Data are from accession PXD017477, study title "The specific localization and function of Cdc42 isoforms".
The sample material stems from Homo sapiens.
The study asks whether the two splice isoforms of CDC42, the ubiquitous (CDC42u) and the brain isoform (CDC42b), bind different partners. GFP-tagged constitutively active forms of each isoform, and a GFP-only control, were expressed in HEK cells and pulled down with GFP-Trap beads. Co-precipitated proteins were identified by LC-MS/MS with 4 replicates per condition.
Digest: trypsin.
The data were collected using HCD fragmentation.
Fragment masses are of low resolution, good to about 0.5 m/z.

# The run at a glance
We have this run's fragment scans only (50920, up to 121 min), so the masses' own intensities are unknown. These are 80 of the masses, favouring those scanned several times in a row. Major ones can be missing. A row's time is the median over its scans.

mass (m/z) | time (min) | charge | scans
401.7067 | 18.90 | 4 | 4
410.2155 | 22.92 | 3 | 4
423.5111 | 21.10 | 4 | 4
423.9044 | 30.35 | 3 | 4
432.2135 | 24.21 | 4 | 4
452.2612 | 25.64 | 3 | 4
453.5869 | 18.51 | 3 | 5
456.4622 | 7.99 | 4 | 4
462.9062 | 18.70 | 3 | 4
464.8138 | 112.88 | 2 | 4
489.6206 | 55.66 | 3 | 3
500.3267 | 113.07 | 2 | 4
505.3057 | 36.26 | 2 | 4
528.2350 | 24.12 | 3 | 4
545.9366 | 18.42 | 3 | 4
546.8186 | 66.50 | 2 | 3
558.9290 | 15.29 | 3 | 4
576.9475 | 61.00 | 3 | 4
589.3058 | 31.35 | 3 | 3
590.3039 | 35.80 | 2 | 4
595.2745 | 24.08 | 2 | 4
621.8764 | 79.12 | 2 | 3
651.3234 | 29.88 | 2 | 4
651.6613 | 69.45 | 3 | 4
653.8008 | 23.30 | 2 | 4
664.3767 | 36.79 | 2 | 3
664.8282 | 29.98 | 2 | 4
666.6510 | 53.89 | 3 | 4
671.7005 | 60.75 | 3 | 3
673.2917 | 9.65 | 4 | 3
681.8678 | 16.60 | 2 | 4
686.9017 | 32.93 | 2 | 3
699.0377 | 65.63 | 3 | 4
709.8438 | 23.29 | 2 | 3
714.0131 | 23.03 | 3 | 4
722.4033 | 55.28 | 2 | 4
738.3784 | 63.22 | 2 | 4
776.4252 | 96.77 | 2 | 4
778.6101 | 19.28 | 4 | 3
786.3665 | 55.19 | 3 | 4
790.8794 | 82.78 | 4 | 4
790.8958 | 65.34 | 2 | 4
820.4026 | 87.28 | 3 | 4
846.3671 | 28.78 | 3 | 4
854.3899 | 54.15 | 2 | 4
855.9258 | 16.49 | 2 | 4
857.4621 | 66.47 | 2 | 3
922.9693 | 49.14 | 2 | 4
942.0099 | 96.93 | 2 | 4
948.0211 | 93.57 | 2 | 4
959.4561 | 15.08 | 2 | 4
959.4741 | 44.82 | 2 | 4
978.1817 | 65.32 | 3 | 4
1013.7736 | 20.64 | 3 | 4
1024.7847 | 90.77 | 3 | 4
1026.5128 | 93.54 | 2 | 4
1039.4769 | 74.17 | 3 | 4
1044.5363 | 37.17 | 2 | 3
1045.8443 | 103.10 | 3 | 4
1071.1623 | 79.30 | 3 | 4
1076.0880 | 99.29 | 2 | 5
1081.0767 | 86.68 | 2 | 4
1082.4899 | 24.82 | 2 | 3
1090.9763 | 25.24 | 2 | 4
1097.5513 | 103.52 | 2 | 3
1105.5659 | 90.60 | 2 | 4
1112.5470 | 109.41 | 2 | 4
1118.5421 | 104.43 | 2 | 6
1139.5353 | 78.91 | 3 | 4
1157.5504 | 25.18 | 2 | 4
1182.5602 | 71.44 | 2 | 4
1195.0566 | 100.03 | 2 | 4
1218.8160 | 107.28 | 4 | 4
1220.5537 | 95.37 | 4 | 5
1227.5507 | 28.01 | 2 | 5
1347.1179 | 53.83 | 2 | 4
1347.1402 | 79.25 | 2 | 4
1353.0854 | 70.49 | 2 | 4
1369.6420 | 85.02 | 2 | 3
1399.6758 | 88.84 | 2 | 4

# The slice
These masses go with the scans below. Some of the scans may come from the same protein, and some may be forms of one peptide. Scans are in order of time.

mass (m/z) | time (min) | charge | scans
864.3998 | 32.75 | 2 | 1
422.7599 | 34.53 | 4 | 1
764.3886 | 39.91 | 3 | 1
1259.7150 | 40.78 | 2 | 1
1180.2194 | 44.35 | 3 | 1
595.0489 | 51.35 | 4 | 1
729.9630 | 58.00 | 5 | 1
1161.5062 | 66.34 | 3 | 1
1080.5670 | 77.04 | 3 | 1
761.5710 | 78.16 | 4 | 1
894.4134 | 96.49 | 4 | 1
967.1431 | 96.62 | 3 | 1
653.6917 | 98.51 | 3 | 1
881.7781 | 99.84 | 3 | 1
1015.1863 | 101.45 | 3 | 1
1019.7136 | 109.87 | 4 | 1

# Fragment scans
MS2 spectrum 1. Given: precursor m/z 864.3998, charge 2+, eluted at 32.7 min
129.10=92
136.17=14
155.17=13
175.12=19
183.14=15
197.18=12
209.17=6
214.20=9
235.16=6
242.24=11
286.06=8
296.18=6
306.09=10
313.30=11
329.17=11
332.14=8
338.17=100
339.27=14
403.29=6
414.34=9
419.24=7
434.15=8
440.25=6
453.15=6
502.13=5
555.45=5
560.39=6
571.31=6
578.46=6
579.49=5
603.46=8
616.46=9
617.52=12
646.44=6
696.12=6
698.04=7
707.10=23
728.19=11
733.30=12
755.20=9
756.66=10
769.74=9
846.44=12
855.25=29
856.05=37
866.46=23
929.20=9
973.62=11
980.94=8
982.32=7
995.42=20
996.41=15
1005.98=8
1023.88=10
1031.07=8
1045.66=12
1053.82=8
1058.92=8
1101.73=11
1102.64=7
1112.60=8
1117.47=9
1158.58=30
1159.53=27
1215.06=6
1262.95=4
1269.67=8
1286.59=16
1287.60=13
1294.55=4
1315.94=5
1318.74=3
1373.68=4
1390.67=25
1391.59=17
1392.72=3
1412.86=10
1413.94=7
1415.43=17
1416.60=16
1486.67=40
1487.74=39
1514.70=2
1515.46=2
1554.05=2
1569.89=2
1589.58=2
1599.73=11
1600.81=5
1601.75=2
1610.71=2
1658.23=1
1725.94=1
Fragment ions: 136.17 (imm. Y); 175.12 (y1); 214.20 (a2); 242.24 (b2); 296.18 (b3-NH3); 313.30 (b3); 338.17 (y2); 414.34 (a4); 453.15 (y3); 616.46 (y4); 733.30 (b6); 855.25 (precursor-H2O^2); 866.46 (y6); 995.42 (y7); 996.41 (y7 13C); 1112.60 (b9); 1158.58 (y8); 1159.53 (y8 13C); 1286.59 (y9); 1287.60 (y9 13C); 1373.68 (b11-NH3); 1390.67 (b11); 1391.59 (b11 13C); 1486.67 (y11); 1487.74 (y11 13C); 1599.73 (y12); 1600.81 (y12 13C)
Rank 1: KIAEQYESYYDYR
Confidence: high
Source protein: Dedicator of cytokinesis protein 4 (DOCK4, Q8N1I0)

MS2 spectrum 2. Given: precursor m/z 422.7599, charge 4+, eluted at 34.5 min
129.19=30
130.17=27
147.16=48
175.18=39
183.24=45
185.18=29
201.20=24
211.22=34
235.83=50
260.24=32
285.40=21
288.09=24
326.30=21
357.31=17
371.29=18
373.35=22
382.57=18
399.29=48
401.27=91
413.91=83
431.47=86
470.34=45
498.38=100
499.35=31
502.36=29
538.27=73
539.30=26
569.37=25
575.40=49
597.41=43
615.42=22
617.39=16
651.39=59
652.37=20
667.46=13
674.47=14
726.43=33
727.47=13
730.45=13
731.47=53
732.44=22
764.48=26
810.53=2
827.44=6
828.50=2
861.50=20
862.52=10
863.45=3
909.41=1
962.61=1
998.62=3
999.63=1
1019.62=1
Fragment ions: 175.18 (y1); 185.18 (b2); 201.20 (y3^2); 288.09 (y2); 326.30 (y5^2); 401.27 (y3); 431.47 (y7^2); 538.27 (y4); 539.30 (y4 13C); 651.39 (y5); 652.37 (y5 13C); 764.48 (y6); 827.44 (b8); 828.50 (b8 13C); 861.50 (y7); 862.52 (y7 13C); 1019.62 (b10-H2O)
Rank 1: AIEKADAKPLLHILR
Confidence: high
Source protein: Phosphate-regulating neutral endopeptidase PHEX (PHEX, P78562)

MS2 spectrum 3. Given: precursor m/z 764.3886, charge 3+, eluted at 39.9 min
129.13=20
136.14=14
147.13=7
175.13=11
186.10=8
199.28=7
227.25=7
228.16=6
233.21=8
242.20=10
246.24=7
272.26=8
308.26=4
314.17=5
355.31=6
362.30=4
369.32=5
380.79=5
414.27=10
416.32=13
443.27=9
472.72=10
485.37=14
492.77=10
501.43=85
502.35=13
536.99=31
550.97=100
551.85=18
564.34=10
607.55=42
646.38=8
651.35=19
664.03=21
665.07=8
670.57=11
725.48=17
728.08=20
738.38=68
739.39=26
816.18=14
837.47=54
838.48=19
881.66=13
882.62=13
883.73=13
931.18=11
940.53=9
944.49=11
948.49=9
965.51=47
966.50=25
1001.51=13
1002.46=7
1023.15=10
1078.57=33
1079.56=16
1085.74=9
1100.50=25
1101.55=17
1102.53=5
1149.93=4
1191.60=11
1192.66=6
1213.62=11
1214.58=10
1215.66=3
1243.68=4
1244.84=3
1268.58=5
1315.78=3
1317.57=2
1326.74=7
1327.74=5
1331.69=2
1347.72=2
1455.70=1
Fragment ions: 175.13 (y1); 355.31 (b3-NH3); 380.79 (b6^2); 416.32 (b7^2); 443.27 (b12^3); 472.72 (b8^2); 501.43 (b9^2); 550.97 (b10^2); 564.34 (y5); 607.55 (b11^2); 651.35 (y6); 664.03 (b12^2); 728.08 (b13^2); 738.38 (y7); 739.39 (y7 13C); 837.47 (y8); 838.48 (y8 13C); 944.49 (b8); 948.49 (y9-NH3); 965.51 (y9); 966.50 (y9 13C); 1001.51 (b9); 1002.46 (b9 13C); 1078.57 (y10); 1079.56 (y10 13C); 1100.50 (b10); 1101.55 (b10 13C); 1191.60 (y11); 1192.66 (y11 13C); 1213.62 (b11); 1214.58 (b11 13C); 1326.74 (b12); 1327.74 (b12 13C); 1347.72 (y13)
Rank 1: NQEHHNALGVILQVSSNSTSR
Confidence: high
Source protein: Superkiller complex protein 2 (SKIC2, Q15477)

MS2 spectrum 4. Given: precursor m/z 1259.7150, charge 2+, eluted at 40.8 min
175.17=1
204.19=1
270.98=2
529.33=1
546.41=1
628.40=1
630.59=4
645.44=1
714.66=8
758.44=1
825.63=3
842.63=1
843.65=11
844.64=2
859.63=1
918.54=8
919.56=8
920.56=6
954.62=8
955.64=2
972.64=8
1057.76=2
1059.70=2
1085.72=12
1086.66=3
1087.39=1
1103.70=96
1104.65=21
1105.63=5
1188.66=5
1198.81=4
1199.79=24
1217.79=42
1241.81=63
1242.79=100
Fragment ions: none made
Rank 1: no peptide assigned

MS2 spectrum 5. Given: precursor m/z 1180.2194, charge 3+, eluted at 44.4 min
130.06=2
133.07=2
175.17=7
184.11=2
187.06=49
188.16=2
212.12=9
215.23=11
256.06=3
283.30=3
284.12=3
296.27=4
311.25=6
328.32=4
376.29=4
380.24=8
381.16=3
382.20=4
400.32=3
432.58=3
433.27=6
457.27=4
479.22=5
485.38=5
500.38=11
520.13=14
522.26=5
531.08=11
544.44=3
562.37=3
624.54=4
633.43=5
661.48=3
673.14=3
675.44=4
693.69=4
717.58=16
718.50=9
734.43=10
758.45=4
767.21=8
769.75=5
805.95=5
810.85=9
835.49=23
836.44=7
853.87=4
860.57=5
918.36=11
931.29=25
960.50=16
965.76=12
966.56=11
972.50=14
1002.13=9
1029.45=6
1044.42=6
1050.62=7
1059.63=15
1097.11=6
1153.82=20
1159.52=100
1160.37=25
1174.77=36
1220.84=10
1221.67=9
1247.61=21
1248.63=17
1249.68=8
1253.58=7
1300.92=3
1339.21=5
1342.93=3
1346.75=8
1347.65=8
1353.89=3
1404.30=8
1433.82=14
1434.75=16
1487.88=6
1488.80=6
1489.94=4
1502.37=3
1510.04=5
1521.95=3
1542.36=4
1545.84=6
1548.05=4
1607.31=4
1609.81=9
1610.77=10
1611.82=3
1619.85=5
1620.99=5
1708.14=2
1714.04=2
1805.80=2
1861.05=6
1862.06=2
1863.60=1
Fragment ions: 175.17 (y1); 187.06 (a2); 215.23 (b2); 328.32 (b3); 376.29 (y4); 433.27 (y5); 457.27 (b4); 520.13 (y6); 624.54 (y13^2); 633.43 (y7); 717.58 (y15^2); 734.43 (y8); 810.85 (y17^2); 835.49 (y9); 836.44 (y9 13C); 853.87 (b16^2); 960.50 (b18^2); 965.76 (y20^2); 972.50 (y10); 1059.63 (y11); 1097.11 (b21^2); 1247.61 (y13); 1248.63 (y13 13C); 1253.58 (y26-H2O^2); 1346.75 (y14); 1347.65 (y14 13C); 1433.82 (y15); 1434.75 (y15 13C); 1609.81 (b15); 1610.77 (b32^2); 1619.85 (y17); 1620.99 (y17 13C)
Rank 1: TLLEGEESRM[+15.9949]SGECAPNVSVSVSTSHTTISGGGSR
Confidence: fairly high
Source protein: Keratin, type II cytoskeletal 1 (KRT1, P04264) (or a close relative), a common contaminant

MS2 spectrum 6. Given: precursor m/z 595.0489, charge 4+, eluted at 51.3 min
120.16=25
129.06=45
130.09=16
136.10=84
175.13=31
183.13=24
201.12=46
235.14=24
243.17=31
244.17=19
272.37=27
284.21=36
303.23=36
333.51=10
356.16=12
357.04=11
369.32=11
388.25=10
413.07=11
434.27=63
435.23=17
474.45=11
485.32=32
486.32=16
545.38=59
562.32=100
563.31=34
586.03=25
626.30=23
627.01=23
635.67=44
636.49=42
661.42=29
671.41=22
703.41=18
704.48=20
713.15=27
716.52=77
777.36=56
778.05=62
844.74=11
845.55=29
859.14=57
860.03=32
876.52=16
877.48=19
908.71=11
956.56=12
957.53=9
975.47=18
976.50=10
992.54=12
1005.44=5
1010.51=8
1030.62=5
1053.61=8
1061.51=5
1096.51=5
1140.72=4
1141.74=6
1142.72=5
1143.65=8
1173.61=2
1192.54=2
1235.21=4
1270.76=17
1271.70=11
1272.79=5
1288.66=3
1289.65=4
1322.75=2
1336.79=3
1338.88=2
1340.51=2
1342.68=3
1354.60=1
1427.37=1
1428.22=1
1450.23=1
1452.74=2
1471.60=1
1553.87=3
Fragment ions: 120.16 (imm. F); 136.10 (imm. Y); 175.13 (y1); 303.23 (y3); 413.07 (y7^2); 434.27 (y4); 435.23 (y4 13C); 545.38 (y10-H2O^2 or y5-NH3); 562.32 (y5); 563.31 (y5 13C); 626.30 (b6); 627.01 (b11-H2O^2); 635.67 (b11^2); 661.42 (y6); 713.15 (b13^2); 777.36 (b14^2); 859.14 (b15^2); 876.52 (y15^2); 908.71 (b16^2); 992.54 (y9-H2O); 1010.51 (y9); 1270.76 (b11); 1271.70 (b11 13C); 1553.87 (b14)
Rank 1: KHDGSTFRDLLPGEYVQMAGR
Confidence: high
Source protein: Superkiller complex protein 2 (SKIC2, Q15477)

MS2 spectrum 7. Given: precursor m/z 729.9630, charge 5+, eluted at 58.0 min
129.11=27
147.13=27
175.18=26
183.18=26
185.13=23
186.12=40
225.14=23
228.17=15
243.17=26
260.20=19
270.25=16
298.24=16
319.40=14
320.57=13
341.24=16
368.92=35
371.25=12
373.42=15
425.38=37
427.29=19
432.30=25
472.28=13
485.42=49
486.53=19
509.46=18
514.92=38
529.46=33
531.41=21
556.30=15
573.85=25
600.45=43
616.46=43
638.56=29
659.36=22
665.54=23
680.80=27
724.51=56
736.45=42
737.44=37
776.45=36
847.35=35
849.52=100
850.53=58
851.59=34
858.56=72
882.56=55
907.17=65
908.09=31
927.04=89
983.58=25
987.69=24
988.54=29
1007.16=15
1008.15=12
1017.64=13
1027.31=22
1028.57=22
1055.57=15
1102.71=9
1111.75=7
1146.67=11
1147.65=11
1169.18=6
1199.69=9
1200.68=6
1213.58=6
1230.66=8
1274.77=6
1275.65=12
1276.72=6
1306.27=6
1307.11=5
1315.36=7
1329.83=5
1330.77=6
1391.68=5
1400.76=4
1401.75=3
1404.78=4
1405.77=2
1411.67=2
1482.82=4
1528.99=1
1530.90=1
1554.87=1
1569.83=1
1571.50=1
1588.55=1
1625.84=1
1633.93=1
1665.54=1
Fragment ions: 129.11 (y1-H2O); 147.13 (y1); 243.17 (y2-NH3); 260.20 (y2); 270.25 (b2); 319.40 (b5^2); 368.92 (b6^2); 373.42 (y3); 425.38 (b7^2); 472.28 (y4); 509.46 (b9^2); 529.46 (y5); 573.85 (b10^2 or y12^2); 600.45 (y6); 638.56 (b11^2); 736.45 (b6); 849.52 (b7); 850.53 (b7 13C); 907.17 (y20^2); 1007.16 (y22^2); 1017.64 (b9); 1055.57 (y23-H2O^2); 1146.67 (y12 or b10); 1199.69 (y13-H2O); 1274.77 (y14); 1275.65 (b11); 1276.72 (b11 13C); 1315.36 (y27^2); 1404.78 (b12); 1405.77 (b12 13C); 1411.67 (y15); 1569.83 (y17)
Rank 1: LRHTEVLPAEEENDSLGADGTHGAGAMESAAGVLIK
Confidence: high
Source protein: Enhancer of mRNA-decapping protein 4 (EDC4, Q6P2E9)

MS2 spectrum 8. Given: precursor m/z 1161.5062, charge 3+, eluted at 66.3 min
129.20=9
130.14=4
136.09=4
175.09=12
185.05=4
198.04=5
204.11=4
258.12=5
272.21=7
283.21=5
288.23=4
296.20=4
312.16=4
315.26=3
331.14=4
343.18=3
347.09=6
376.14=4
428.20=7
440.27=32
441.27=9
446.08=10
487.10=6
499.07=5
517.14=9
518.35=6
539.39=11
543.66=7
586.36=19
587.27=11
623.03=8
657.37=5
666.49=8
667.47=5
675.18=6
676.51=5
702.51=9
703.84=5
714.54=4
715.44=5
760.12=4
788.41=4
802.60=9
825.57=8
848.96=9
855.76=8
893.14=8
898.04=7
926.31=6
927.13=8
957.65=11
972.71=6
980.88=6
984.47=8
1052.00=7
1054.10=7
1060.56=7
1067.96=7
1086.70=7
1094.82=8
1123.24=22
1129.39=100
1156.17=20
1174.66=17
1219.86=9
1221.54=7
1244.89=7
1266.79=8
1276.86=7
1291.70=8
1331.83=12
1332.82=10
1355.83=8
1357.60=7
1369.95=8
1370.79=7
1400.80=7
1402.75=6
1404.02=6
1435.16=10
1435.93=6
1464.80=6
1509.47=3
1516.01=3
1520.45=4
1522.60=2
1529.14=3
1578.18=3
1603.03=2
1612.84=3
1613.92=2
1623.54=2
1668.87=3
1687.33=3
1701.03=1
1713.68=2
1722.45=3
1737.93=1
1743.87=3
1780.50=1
Fragment ions: 175.09 (y1); 185.05 (b2-H2O); 272.21 (y2); 331.14 (b3); 343.18 (y3); 428.20 (b4-H2O); 440.27 (y4); 441.27 (y4 13C); 446.08 (b4); 517.14 (b5); 539.39 (y5); 623.03 (y13^2); 666.49 (y14^2); 675.18 (b7); 825.57 (y8); 855.76 (b15^2); 972.71 (y9); 984.47 (b18^2); 1086.70 (y11); 1123.24 (y33^3); 1331.83 (y14); 1332.82 (y14 13C); 1355.83 (y27-H3PO4^2); 1402.75 (y15); 1435.16 (y29-H3PO4^2); 1516.01 (y16); 1603.03 (y17)
Rank 1: DSQDASAEQS[Phospho]DHDDEVASLASASGGFGTKVPAPR
Confidence: low
Close rivals: DSQDASAEQSDHDDEVAS[Phospho]LASASGGFGTKVPAPR, very low; DSQDAS[Phospho]AEQSDHDDEVASLASASGGFGTKVPAPR, very low
Source protein: Enhancer of mRNA-decapping protein 4 (EDC4, Q6P2E9), if the peptide is right

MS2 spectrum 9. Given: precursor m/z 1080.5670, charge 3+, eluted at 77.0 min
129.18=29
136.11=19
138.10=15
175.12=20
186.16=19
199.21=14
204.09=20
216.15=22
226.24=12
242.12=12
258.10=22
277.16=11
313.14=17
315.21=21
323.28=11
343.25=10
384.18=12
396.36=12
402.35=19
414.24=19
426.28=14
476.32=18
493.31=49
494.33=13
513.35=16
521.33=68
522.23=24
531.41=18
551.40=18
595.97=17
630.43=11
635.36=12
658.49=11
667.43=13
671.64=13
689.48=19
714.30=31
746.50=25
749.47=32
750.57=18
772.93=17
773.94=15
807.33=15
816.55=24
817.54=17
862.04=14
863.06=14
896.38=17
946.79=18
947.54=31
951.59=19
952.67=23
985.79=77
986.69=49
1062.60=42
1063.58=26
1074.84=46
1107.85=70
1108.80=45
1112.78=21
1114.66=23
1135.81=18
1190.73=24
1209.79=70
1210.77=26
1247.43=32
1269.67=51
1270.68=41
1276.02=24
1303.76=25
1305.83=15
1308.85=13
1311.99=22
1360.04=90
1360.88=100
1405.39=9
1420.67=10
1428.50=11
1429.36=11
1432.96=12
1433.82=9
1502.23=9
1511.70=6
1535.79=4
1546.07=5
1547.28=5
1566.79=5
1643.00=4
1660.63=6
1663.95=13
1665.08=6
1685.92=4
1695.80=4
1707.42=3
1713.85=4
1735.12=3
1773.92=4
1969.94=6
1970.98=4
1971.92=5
Fragment ions: 175.12 (y1); 313.14 (b3); 384.18 (b4); 402.35 (y4); 493.31 (a5); 513.35 (y5-H2O); 521.33 (b5); 522.23 (b5 13C); 531.41 (y5); 595.97 (y11^2); 630.43 (y6); 635.36 (b13^2); 689.48 (b7); 746.50 (b8); 772.93 (y14^2); 816.55 (y8); 947.54 (y9); 985.79 (y18^2); 1062.60 (y10); 1063.58 (y10 13C); 1074.84 (precursor-H2O^3); 1190.73 (y11); 1247.43 (y23^2 or b24-H2O^2); 1269.67 (b13); 1270.68 (b13 13C); 1303.76 (y12); 1305.83 (b25^2); 1311.99 (y25^2); 1360.04 (y26^2); 1643.00 (y15-NH3); 1695.80 (b17)
Rank 1: LAQAHPAGPPTLDPVN[Deamidated]DLQLKDMSVVEGGLR
Confidence: low
Close rivals: LAQAHPAGPPTLDPVNDLQ[Deamidated]LKDMSVVEGGLR, very low; LAQAHPAGPPTLDPVNDLQLKDMSVVEGGLR selected as M+1, very low
Source protein: Superkiller complex protein 2 (SKIC2, Q15477)

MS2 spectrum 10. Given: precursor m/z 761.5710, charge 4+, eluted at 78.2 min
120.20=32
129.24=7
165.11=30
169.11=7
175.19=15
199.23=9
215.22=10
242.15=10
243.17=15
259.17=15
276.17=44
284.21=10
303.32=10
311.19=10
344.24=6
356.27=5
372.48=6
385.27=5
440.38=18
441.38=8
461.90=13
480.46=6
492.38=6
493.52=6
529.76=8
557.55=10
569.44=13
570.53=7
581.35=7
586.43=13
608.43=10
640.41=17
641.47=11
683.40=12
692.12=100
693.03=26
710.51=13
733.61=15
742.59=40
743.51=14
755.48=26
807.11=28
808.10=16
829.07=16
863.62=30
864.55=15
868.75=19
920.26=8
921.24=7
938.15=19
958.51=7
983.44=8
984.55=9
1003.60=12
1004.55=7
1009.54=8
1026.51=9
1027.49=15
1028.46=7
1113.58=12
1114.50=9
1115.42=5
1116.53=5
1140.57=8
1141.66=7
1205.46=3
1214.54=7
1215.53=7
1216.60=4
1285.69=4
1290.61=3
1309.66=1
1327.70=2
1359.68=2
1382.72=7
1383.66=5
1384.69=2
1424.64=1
Fragment ions: 120.20 (imm. F); 175.19 (y1); 199.23 (b2-NH3); 259.17 (y2-NH3); 276.17 (y2); 303.32 (b3); 640.41 (b6); 755.48 (b7); 1009.54 (y17^2 or b9-NH3); 1026.51 (b9); 1327.70 (y22^2)
Rank 1: QSSSYSDRDTTEEESESLDDMDFLTR
Confidence: fairly high
Source protein: IQCJ-SCHIP1 readthrough transcript protein (IQCJ-SCHIP1, B3KU38) (or a close relative)

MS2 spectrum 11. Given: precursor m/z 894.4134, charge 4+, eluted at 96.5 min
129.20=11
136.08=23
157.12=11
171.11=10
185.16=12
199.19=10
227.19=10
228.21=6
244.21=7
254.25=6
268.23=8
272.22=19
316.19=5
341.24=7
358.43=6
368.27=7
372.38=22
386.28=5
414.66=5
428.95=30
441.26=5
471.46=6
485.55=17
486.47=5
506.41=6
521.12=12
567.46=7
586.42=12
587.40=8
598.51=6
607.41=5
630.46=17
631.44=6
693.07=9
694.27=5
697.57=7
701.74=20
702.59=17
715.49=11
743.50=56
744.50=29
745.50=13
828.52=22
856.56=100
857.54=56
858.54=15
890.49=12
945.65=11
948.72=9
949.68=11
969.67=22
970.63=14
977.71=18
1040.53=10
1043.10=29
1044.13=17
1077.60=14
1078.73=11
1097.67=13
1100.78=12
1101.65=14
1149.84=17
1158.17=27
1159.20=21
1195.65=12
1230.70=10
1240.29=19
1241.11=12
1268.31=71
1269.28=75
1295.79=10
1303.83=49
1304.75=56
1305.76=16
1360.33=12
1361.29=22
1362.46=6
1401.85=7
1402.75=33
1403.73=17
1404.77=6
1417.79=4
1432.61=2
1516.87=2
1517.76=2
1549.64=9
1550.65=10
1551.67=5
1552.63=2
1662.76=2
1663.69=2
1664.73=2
Fragment ions: 129.20 (a1); 136.08 (imm. Y); 157.12 (y1-H2O); 254.25 (b2); 372.38 (b7^2); 428.95 (b8^2); 485.55 (b9^2); 521.12 (b10^2); 630.46 (b6); 631.44 (b6 13C); 701.74 (y18^3); 715.49 (a7); 743.50 (b7); 744.50 (b7 13C); 828.52 (a8); 856.56 (b8); 857.54 (b8 13C); 969.67 (b9); 970.63 (b9 13C); 1040.53 (b10); 1043.10 (y18-H2O^2); 1097.67 (b11); 1100.78 (y19^2); 1158.17 (y20^2); 1230.70 (y21-H2O^2); 1268.31 (y22^2); 1303.83 (y23^2); 1360.33 (y24^2)
Rank 1: RPYGVGLLIAGYDD[-18.0106]M[+15.9949]GPHIFQTCPSANYFDCR
Confidence: very low
Close rivals: RPYGVGLLIAGYD[-18.0106]DM[+15.9949]GPHIFQTCPSANYFDCR, very low
Source protein: Proteasome subunit alpha type-1 (PSMA1, P25786), if the peptide is right

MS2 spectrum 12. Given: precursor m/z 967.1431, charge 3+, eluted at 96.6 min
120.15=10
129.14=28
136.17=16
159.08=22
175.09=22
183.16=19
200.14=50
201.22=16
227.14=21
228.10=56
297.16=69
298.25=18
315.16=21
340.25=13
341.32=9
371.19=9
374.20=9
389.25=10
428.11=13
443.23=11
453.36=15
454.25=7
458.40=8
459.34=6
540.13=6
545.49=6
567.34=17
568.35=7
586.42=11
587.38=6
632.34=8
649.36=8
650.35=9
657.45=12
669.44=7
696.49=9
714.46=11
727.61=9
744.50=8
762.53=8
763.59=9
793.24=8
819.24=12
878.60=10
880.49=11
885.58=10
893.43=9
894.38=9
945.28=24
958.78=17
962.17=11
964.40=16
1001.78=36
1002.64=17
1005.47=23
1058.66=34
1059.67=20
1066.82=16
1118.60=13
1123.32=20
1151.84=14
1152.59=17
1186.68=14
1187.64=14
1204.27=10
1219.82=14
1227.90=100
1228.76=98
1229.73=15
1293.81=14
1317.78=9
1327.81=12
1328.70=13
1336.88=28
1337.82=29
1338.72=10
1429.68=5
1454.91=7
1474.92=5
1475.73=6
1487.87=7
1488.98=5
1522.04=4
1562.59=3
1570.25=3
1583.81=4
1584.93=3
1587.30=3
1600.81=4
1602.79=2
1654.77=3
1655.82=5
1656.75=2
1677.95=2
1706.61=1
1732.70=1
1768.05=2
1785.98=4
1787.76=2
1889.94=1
Fragment ions: 175.09 (y1); 200.14 (a2); 228.10 (b2); 297.16 (b3-H2O); 315.16 (b3); 428.11 (b4-H2O); 458.40 (y4); 586.42 (y5); 657.45 (y6); 714.46 (b13-H2O^2); 880.49 (b8-H2O); 893.43 (y17^2); 945.28 (y18^2); 1001.78 (y19^2); 1058.66 (y11); 1059.67 (y11 13C); 1186.68 (y12); 1227.90 (y23^2); 1317.78 (y13); 1327.81 (y25-H2O^2); 1336.88 (y25^2); 1454.91 (y14); 1583.81 (y15); 1584.93 (y15 13C); 1785.98 (y17)
Rank 1: NLSMPLELICSDEHMQGSGSLAQAVIR
Confidence: fairly high
Source protein: E3 ubiquitin-protein ligase RNF213 (RNF213, Q63HN8)

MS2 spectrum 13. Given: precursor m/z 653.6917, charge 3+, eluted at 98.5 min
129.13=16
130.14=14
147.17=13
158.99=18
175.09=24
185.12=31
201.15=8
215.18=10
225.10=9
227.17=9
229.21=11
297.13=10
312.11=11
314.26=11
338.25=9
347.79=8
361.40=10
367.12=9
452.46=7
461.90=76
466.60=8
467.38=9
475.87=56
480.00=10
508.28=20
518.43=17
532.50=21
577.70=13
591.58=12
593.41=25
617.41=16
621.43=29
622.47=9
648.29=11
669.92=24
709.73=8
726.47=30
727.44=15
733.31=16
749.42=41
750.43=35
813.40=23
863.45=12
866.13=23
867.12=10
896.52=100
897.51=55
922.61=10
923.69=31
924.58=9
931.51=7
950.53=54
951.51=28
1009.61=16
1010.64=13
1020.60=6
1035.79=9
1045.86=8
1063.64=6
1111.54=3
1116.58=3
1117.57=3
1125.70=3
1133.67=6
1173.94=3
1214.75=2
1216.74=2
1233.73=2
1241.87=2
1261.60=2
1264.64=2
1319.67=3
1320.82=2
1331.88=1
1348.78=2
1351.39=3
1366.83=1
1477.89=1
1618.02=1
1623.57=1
Fragment ions: 158.99 (imm. W); 175.09 (y1); 201.15 (a2); 229.21 (b2); 314.26 (a3); 475.87 (b8^2); 508.28 (y3); 532.50 (b9^2); 577.70 (y13^3); 593.41 (b5-H2O); 617.41 (y9^2); 621.43 (y4); 622.47 (y4 13C); 669.92 (b11^2); 726.47 (b6 or b12^2); 749.42 (y5); 813.40 (b7); 866.13 (y13^2); 896.52 (y6); 897.51 (y6 13C); 923.69 (y14^2); 950.53 (b8); 951.51 (b8 13C); 1009.61 (y7); 1010.64 (y7 13C); 1063.64 (b9); 1233.73 (y9); 1348.78 (y10)
Rank 1: IDLLRDSHIFQLFWR
Confidence: high
Source protein: E3 ubiquitin-protein ligase RNF213 (RNF213, Q63HN8)

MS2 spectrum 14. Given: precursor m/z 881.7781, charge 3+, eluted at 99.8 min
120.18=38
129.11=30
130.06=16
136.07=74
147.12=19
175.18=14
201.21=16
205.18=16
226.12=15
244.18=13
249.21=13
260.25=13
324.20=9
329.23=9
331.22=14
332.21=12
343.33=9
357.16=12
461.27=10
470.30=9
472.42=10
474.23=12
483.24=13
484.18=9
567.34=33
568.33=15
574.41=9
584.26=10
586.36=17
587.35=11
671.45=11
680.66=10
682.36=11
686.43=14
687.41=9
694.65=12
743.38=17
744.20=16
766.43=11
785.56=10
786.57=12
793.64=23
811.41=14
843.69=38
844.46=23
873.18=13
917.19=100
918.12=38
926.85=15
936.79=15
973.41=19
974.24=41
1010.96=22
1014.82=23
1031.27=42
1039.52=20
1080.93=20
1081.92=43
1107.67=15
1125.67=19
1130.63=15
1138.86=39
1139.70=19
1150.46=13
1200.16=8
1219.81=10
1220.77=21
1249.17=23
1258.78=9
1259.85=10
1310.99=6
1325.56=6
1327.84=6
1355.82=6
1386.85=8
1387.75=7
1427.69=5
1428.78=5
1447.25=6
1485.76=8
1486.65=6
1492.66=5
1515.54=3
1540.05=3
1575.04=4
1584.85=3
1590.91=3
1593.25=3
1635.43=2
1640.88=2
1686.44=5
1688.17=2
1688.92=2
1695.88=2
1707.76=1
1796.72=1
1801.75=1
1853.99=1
Fragment ions: 120.18 (imm. F); 129.11 (y1-H2O); 136.07 (imm. Y); 147.12 (y1); 205.18 (b2); 260.25 (y2); 331.22 (y3); 483.24 (b4); 584.26 (b5); 686.43 (y6); 743.38 (y13^2); 785.56 (y7); 786.57 (b14^2); 811.41 (b7); 843.69 (y15^2); 917.19 (y16^2); 973.41 (y17^2); 1080.93 (y19^2); 1138.86 (y20^2); 1258.78 (y11); 1386.85 (y12); 1387.75 (y12 13C); 1485.76 (y13); 1486.65 (y13 13C); 1584.85 (y14)
Rank 1: FGYDTNLFTVVQGEMRVPEEALK
Confidence: high
Source protein: Centrosomal protein of 170 kDa (CEP170, Q5SW79)

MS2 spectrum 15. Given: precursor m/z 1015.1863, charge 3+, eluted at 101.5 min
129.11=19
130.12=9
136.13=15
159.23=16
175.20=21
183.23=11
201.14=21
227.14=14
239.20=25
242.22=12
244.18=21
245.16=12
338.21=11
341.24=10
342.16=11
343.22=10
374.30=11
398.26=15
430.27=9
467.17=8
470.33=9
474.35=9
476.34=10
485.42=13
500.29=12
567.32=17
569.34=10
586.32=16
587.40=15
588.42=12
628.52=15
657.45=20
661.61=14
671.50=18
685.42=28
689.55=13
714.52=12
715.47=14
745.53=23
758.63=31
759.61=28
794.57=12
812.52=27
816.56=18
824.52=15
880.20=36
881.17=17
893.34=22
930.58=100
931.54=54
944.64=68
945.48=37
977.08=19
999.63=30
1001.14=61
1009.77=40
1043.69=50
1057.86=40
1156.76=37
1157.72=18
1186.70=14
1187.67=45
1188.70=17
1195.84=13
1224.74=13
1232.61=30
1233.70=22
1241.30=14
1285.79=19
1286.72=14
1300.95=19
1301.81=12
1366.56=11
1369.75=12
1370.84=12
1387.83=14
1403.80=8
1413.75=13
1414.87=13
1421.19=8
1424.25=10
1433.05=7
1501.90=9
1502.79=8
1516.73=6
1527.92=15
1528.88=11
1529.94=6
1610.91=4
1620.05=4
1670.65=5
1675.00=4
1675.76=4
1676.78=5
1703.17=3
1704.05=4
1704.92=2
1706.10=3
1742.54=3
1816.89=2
Fragment ions: 175.20 (y1); 201.14 (a2); 342.16 (y3-H2O); 474.35 (y4); 569.34 (y5-H2O); 587.40 (y5); 685.42 (b12^2); 714.52 (b6); 758.63 (b13^2); 880.20 (b15^2); 930.58 (y8); 931.54 (y8 13C); 944.64 (b16^2); 977.08 (y25^3); 999.63 (y17^2); 1001.14 (b17^2); 1043.69 (y9); 1057.86 (b18^2); 1156.76 (y10); 1157.72 (y10 13C); 1232.61 (b11); 1233.70 (b11 13C); 1285.79 (y11); 1286.72 (y11 13C); 1369.75 (b12); 1370.84 (b12 13C); 1413.75 (y12); 1414.87 (y12 13C); 1516.73 (b13); 1527.92 (y13); 1528.88 (y13 13C); 1675.00 (y14)
Rank 1: DIESIRNFAADHFNQEILPVFLNANR
Confidence: high
Source protein: Aspartate--tRNA ligase, mitochondrial (DARS2, Q6PI48)

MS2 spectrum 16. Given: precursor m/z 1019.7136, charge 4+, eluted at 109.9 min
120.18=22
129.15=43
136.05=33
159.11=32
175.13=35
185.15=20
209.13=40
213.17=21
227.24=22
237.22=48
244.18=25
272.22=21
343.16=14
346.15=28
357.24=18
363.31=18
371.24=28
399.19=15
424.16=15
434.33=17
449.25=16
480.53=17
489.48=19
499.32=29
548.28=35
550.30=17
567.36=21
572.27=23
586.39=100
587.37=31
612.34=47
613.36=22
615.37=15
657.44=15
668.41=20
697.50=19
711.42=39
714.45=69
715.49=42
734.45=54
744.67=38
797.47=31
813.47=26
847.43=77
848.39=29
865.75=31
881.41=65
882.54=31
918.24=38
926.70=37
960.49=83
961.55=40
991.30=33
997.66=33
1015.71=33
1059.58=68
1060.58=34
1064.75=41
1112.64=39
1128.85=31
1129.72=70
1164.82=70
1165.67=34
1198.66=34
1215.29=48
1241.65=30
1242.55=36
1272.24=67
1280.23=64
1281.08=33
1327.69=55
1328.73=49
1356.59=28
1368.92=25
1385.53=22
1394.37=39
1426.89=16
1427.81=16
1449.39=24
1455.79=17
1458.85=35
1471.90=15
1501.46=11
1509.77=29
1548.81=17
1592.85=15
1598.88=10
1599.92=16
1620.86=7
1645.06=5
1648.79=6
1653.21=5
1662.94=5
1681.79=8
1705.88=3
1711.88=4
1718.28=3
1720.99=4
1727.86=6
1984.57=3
Fragment ions: 120.18 (imm. F); 136.05 (imm. Y); 159.11 (imm. W); 175.13 (y1); 346.15 (y3-NH3); 363.31 (y3); 424.16 (b8^2); 434.33 (y4); 548.28 (y5); 615.37 (b6-H2O); 734.45 (y6); 847.43 (b8); 848.39 (b8 13C); 881.41 (y7); 882.54 (y7 13C); 960.49 (b9); 961.55 (b9 13C); 1059.58 (b10); 1060.58 (b10 13C); 1064.75 (y18^2); 1128.85 (y19^2); 1164.82 (y20^2); 1215.29 (y21^2); 1241.65 (y11); 1242.55 (b22^2); 1272.24 (y22^2); 1356.59 (y12); 1394.37 (y24^2); 1455.79 (y13); 1458.85 (y25^2); 1548.81 (b28^2); 1592.85 (y14); 1662.94 (b30-H2O^2); 1720.99 (y15)
Rank 1: YGSSHTDVIVTEDENTAEFFLQHVDSACVFWNASTR
Confidence: fairly high
Source protein: Delta-1-pyrroline-5-carboxylate synthase (ALDH18A1, P54886)

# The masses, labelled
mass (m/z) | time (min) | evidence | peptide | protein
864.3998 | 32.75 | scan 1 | KIAEQYESYYDYR | DOCK4
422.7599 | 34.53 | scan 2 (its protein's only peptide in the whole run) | AIEKADAKPLLHILR | PHEX (rests on one peptide)
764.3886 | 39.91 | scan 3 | NQEHHNALGVILQVSSNSTSR | SKIC2
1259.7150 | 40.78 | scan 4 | unlabelled | -
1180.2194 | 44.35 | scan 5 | TLLEGEESRM[+15.9949]SGECAPNVSVSVSTSHTTISGGGSR | KRT1 (or a close relative), a contaminant
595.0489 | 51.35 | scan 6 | KHDGSTFRDLLPGEYVQMAGR | SKIC2
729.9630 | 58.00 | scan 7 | LRHTEVLPAEEENDSLGADGTHGAGAMESAAGVLIK | EDC4
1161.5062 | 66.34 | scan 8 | DSQDASAEQS[Phospho]DHDDEVASLASASGGFGTKVPAPR (only a guess) | EDC4, if the peptide is right
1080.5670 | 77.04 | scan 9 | LAQAHPAGPPTLDPVN[Deamidated]DLQLKDMSVVEGGLR (modification uncertain) | SKIC2
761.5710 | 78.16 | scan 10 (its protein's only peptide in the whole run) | QSSSYSDRDTTEEESESLDDMDFLTR | IQCJ-SCHIP1 (or a close relative) (rests on one peptide)
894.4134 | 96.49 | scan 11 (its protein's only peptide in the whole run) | RPYGVGLLIAGYDD[-18.0106]M[+15.9949]GPHIFQTCPSANYFDCR (only a guess) | PSMA1, if the peptide is right (rests on one peptide)
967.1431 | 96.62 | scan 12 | NLSMPLELICSDEHMQGSGSLAQAVIR | RNF213
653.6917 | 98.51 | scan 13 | IDLLRDSHIFQLFWR | RNF213
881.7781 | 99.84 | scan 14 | FGYDTNLFTVVQGEMRVPEEALK | CEP170
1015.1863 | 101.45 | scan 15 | DIESIRNFAADHFNQEILPVFLNANR | DARS2
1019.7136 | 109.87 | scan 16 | YGSSHTDVIVTEDENTAEFFLQHVDSACVFWNASTR | ALDH18A1

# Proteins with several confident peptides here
- Scans 3, 6 and 9: 3 peptides of Superkiller complex protein 2 (SKIC2, Q15477). These scans cover residues 683-703, 849-869 and 971-1001 of its 1246 residues.
- Scans 12 and 13: 2 peptides of E3 ubiquitin-protein ligase RNF213 (RNF213, Q63HN8). These scans cover residues 1224-1238 and 3888-3914 of its 5207 residues.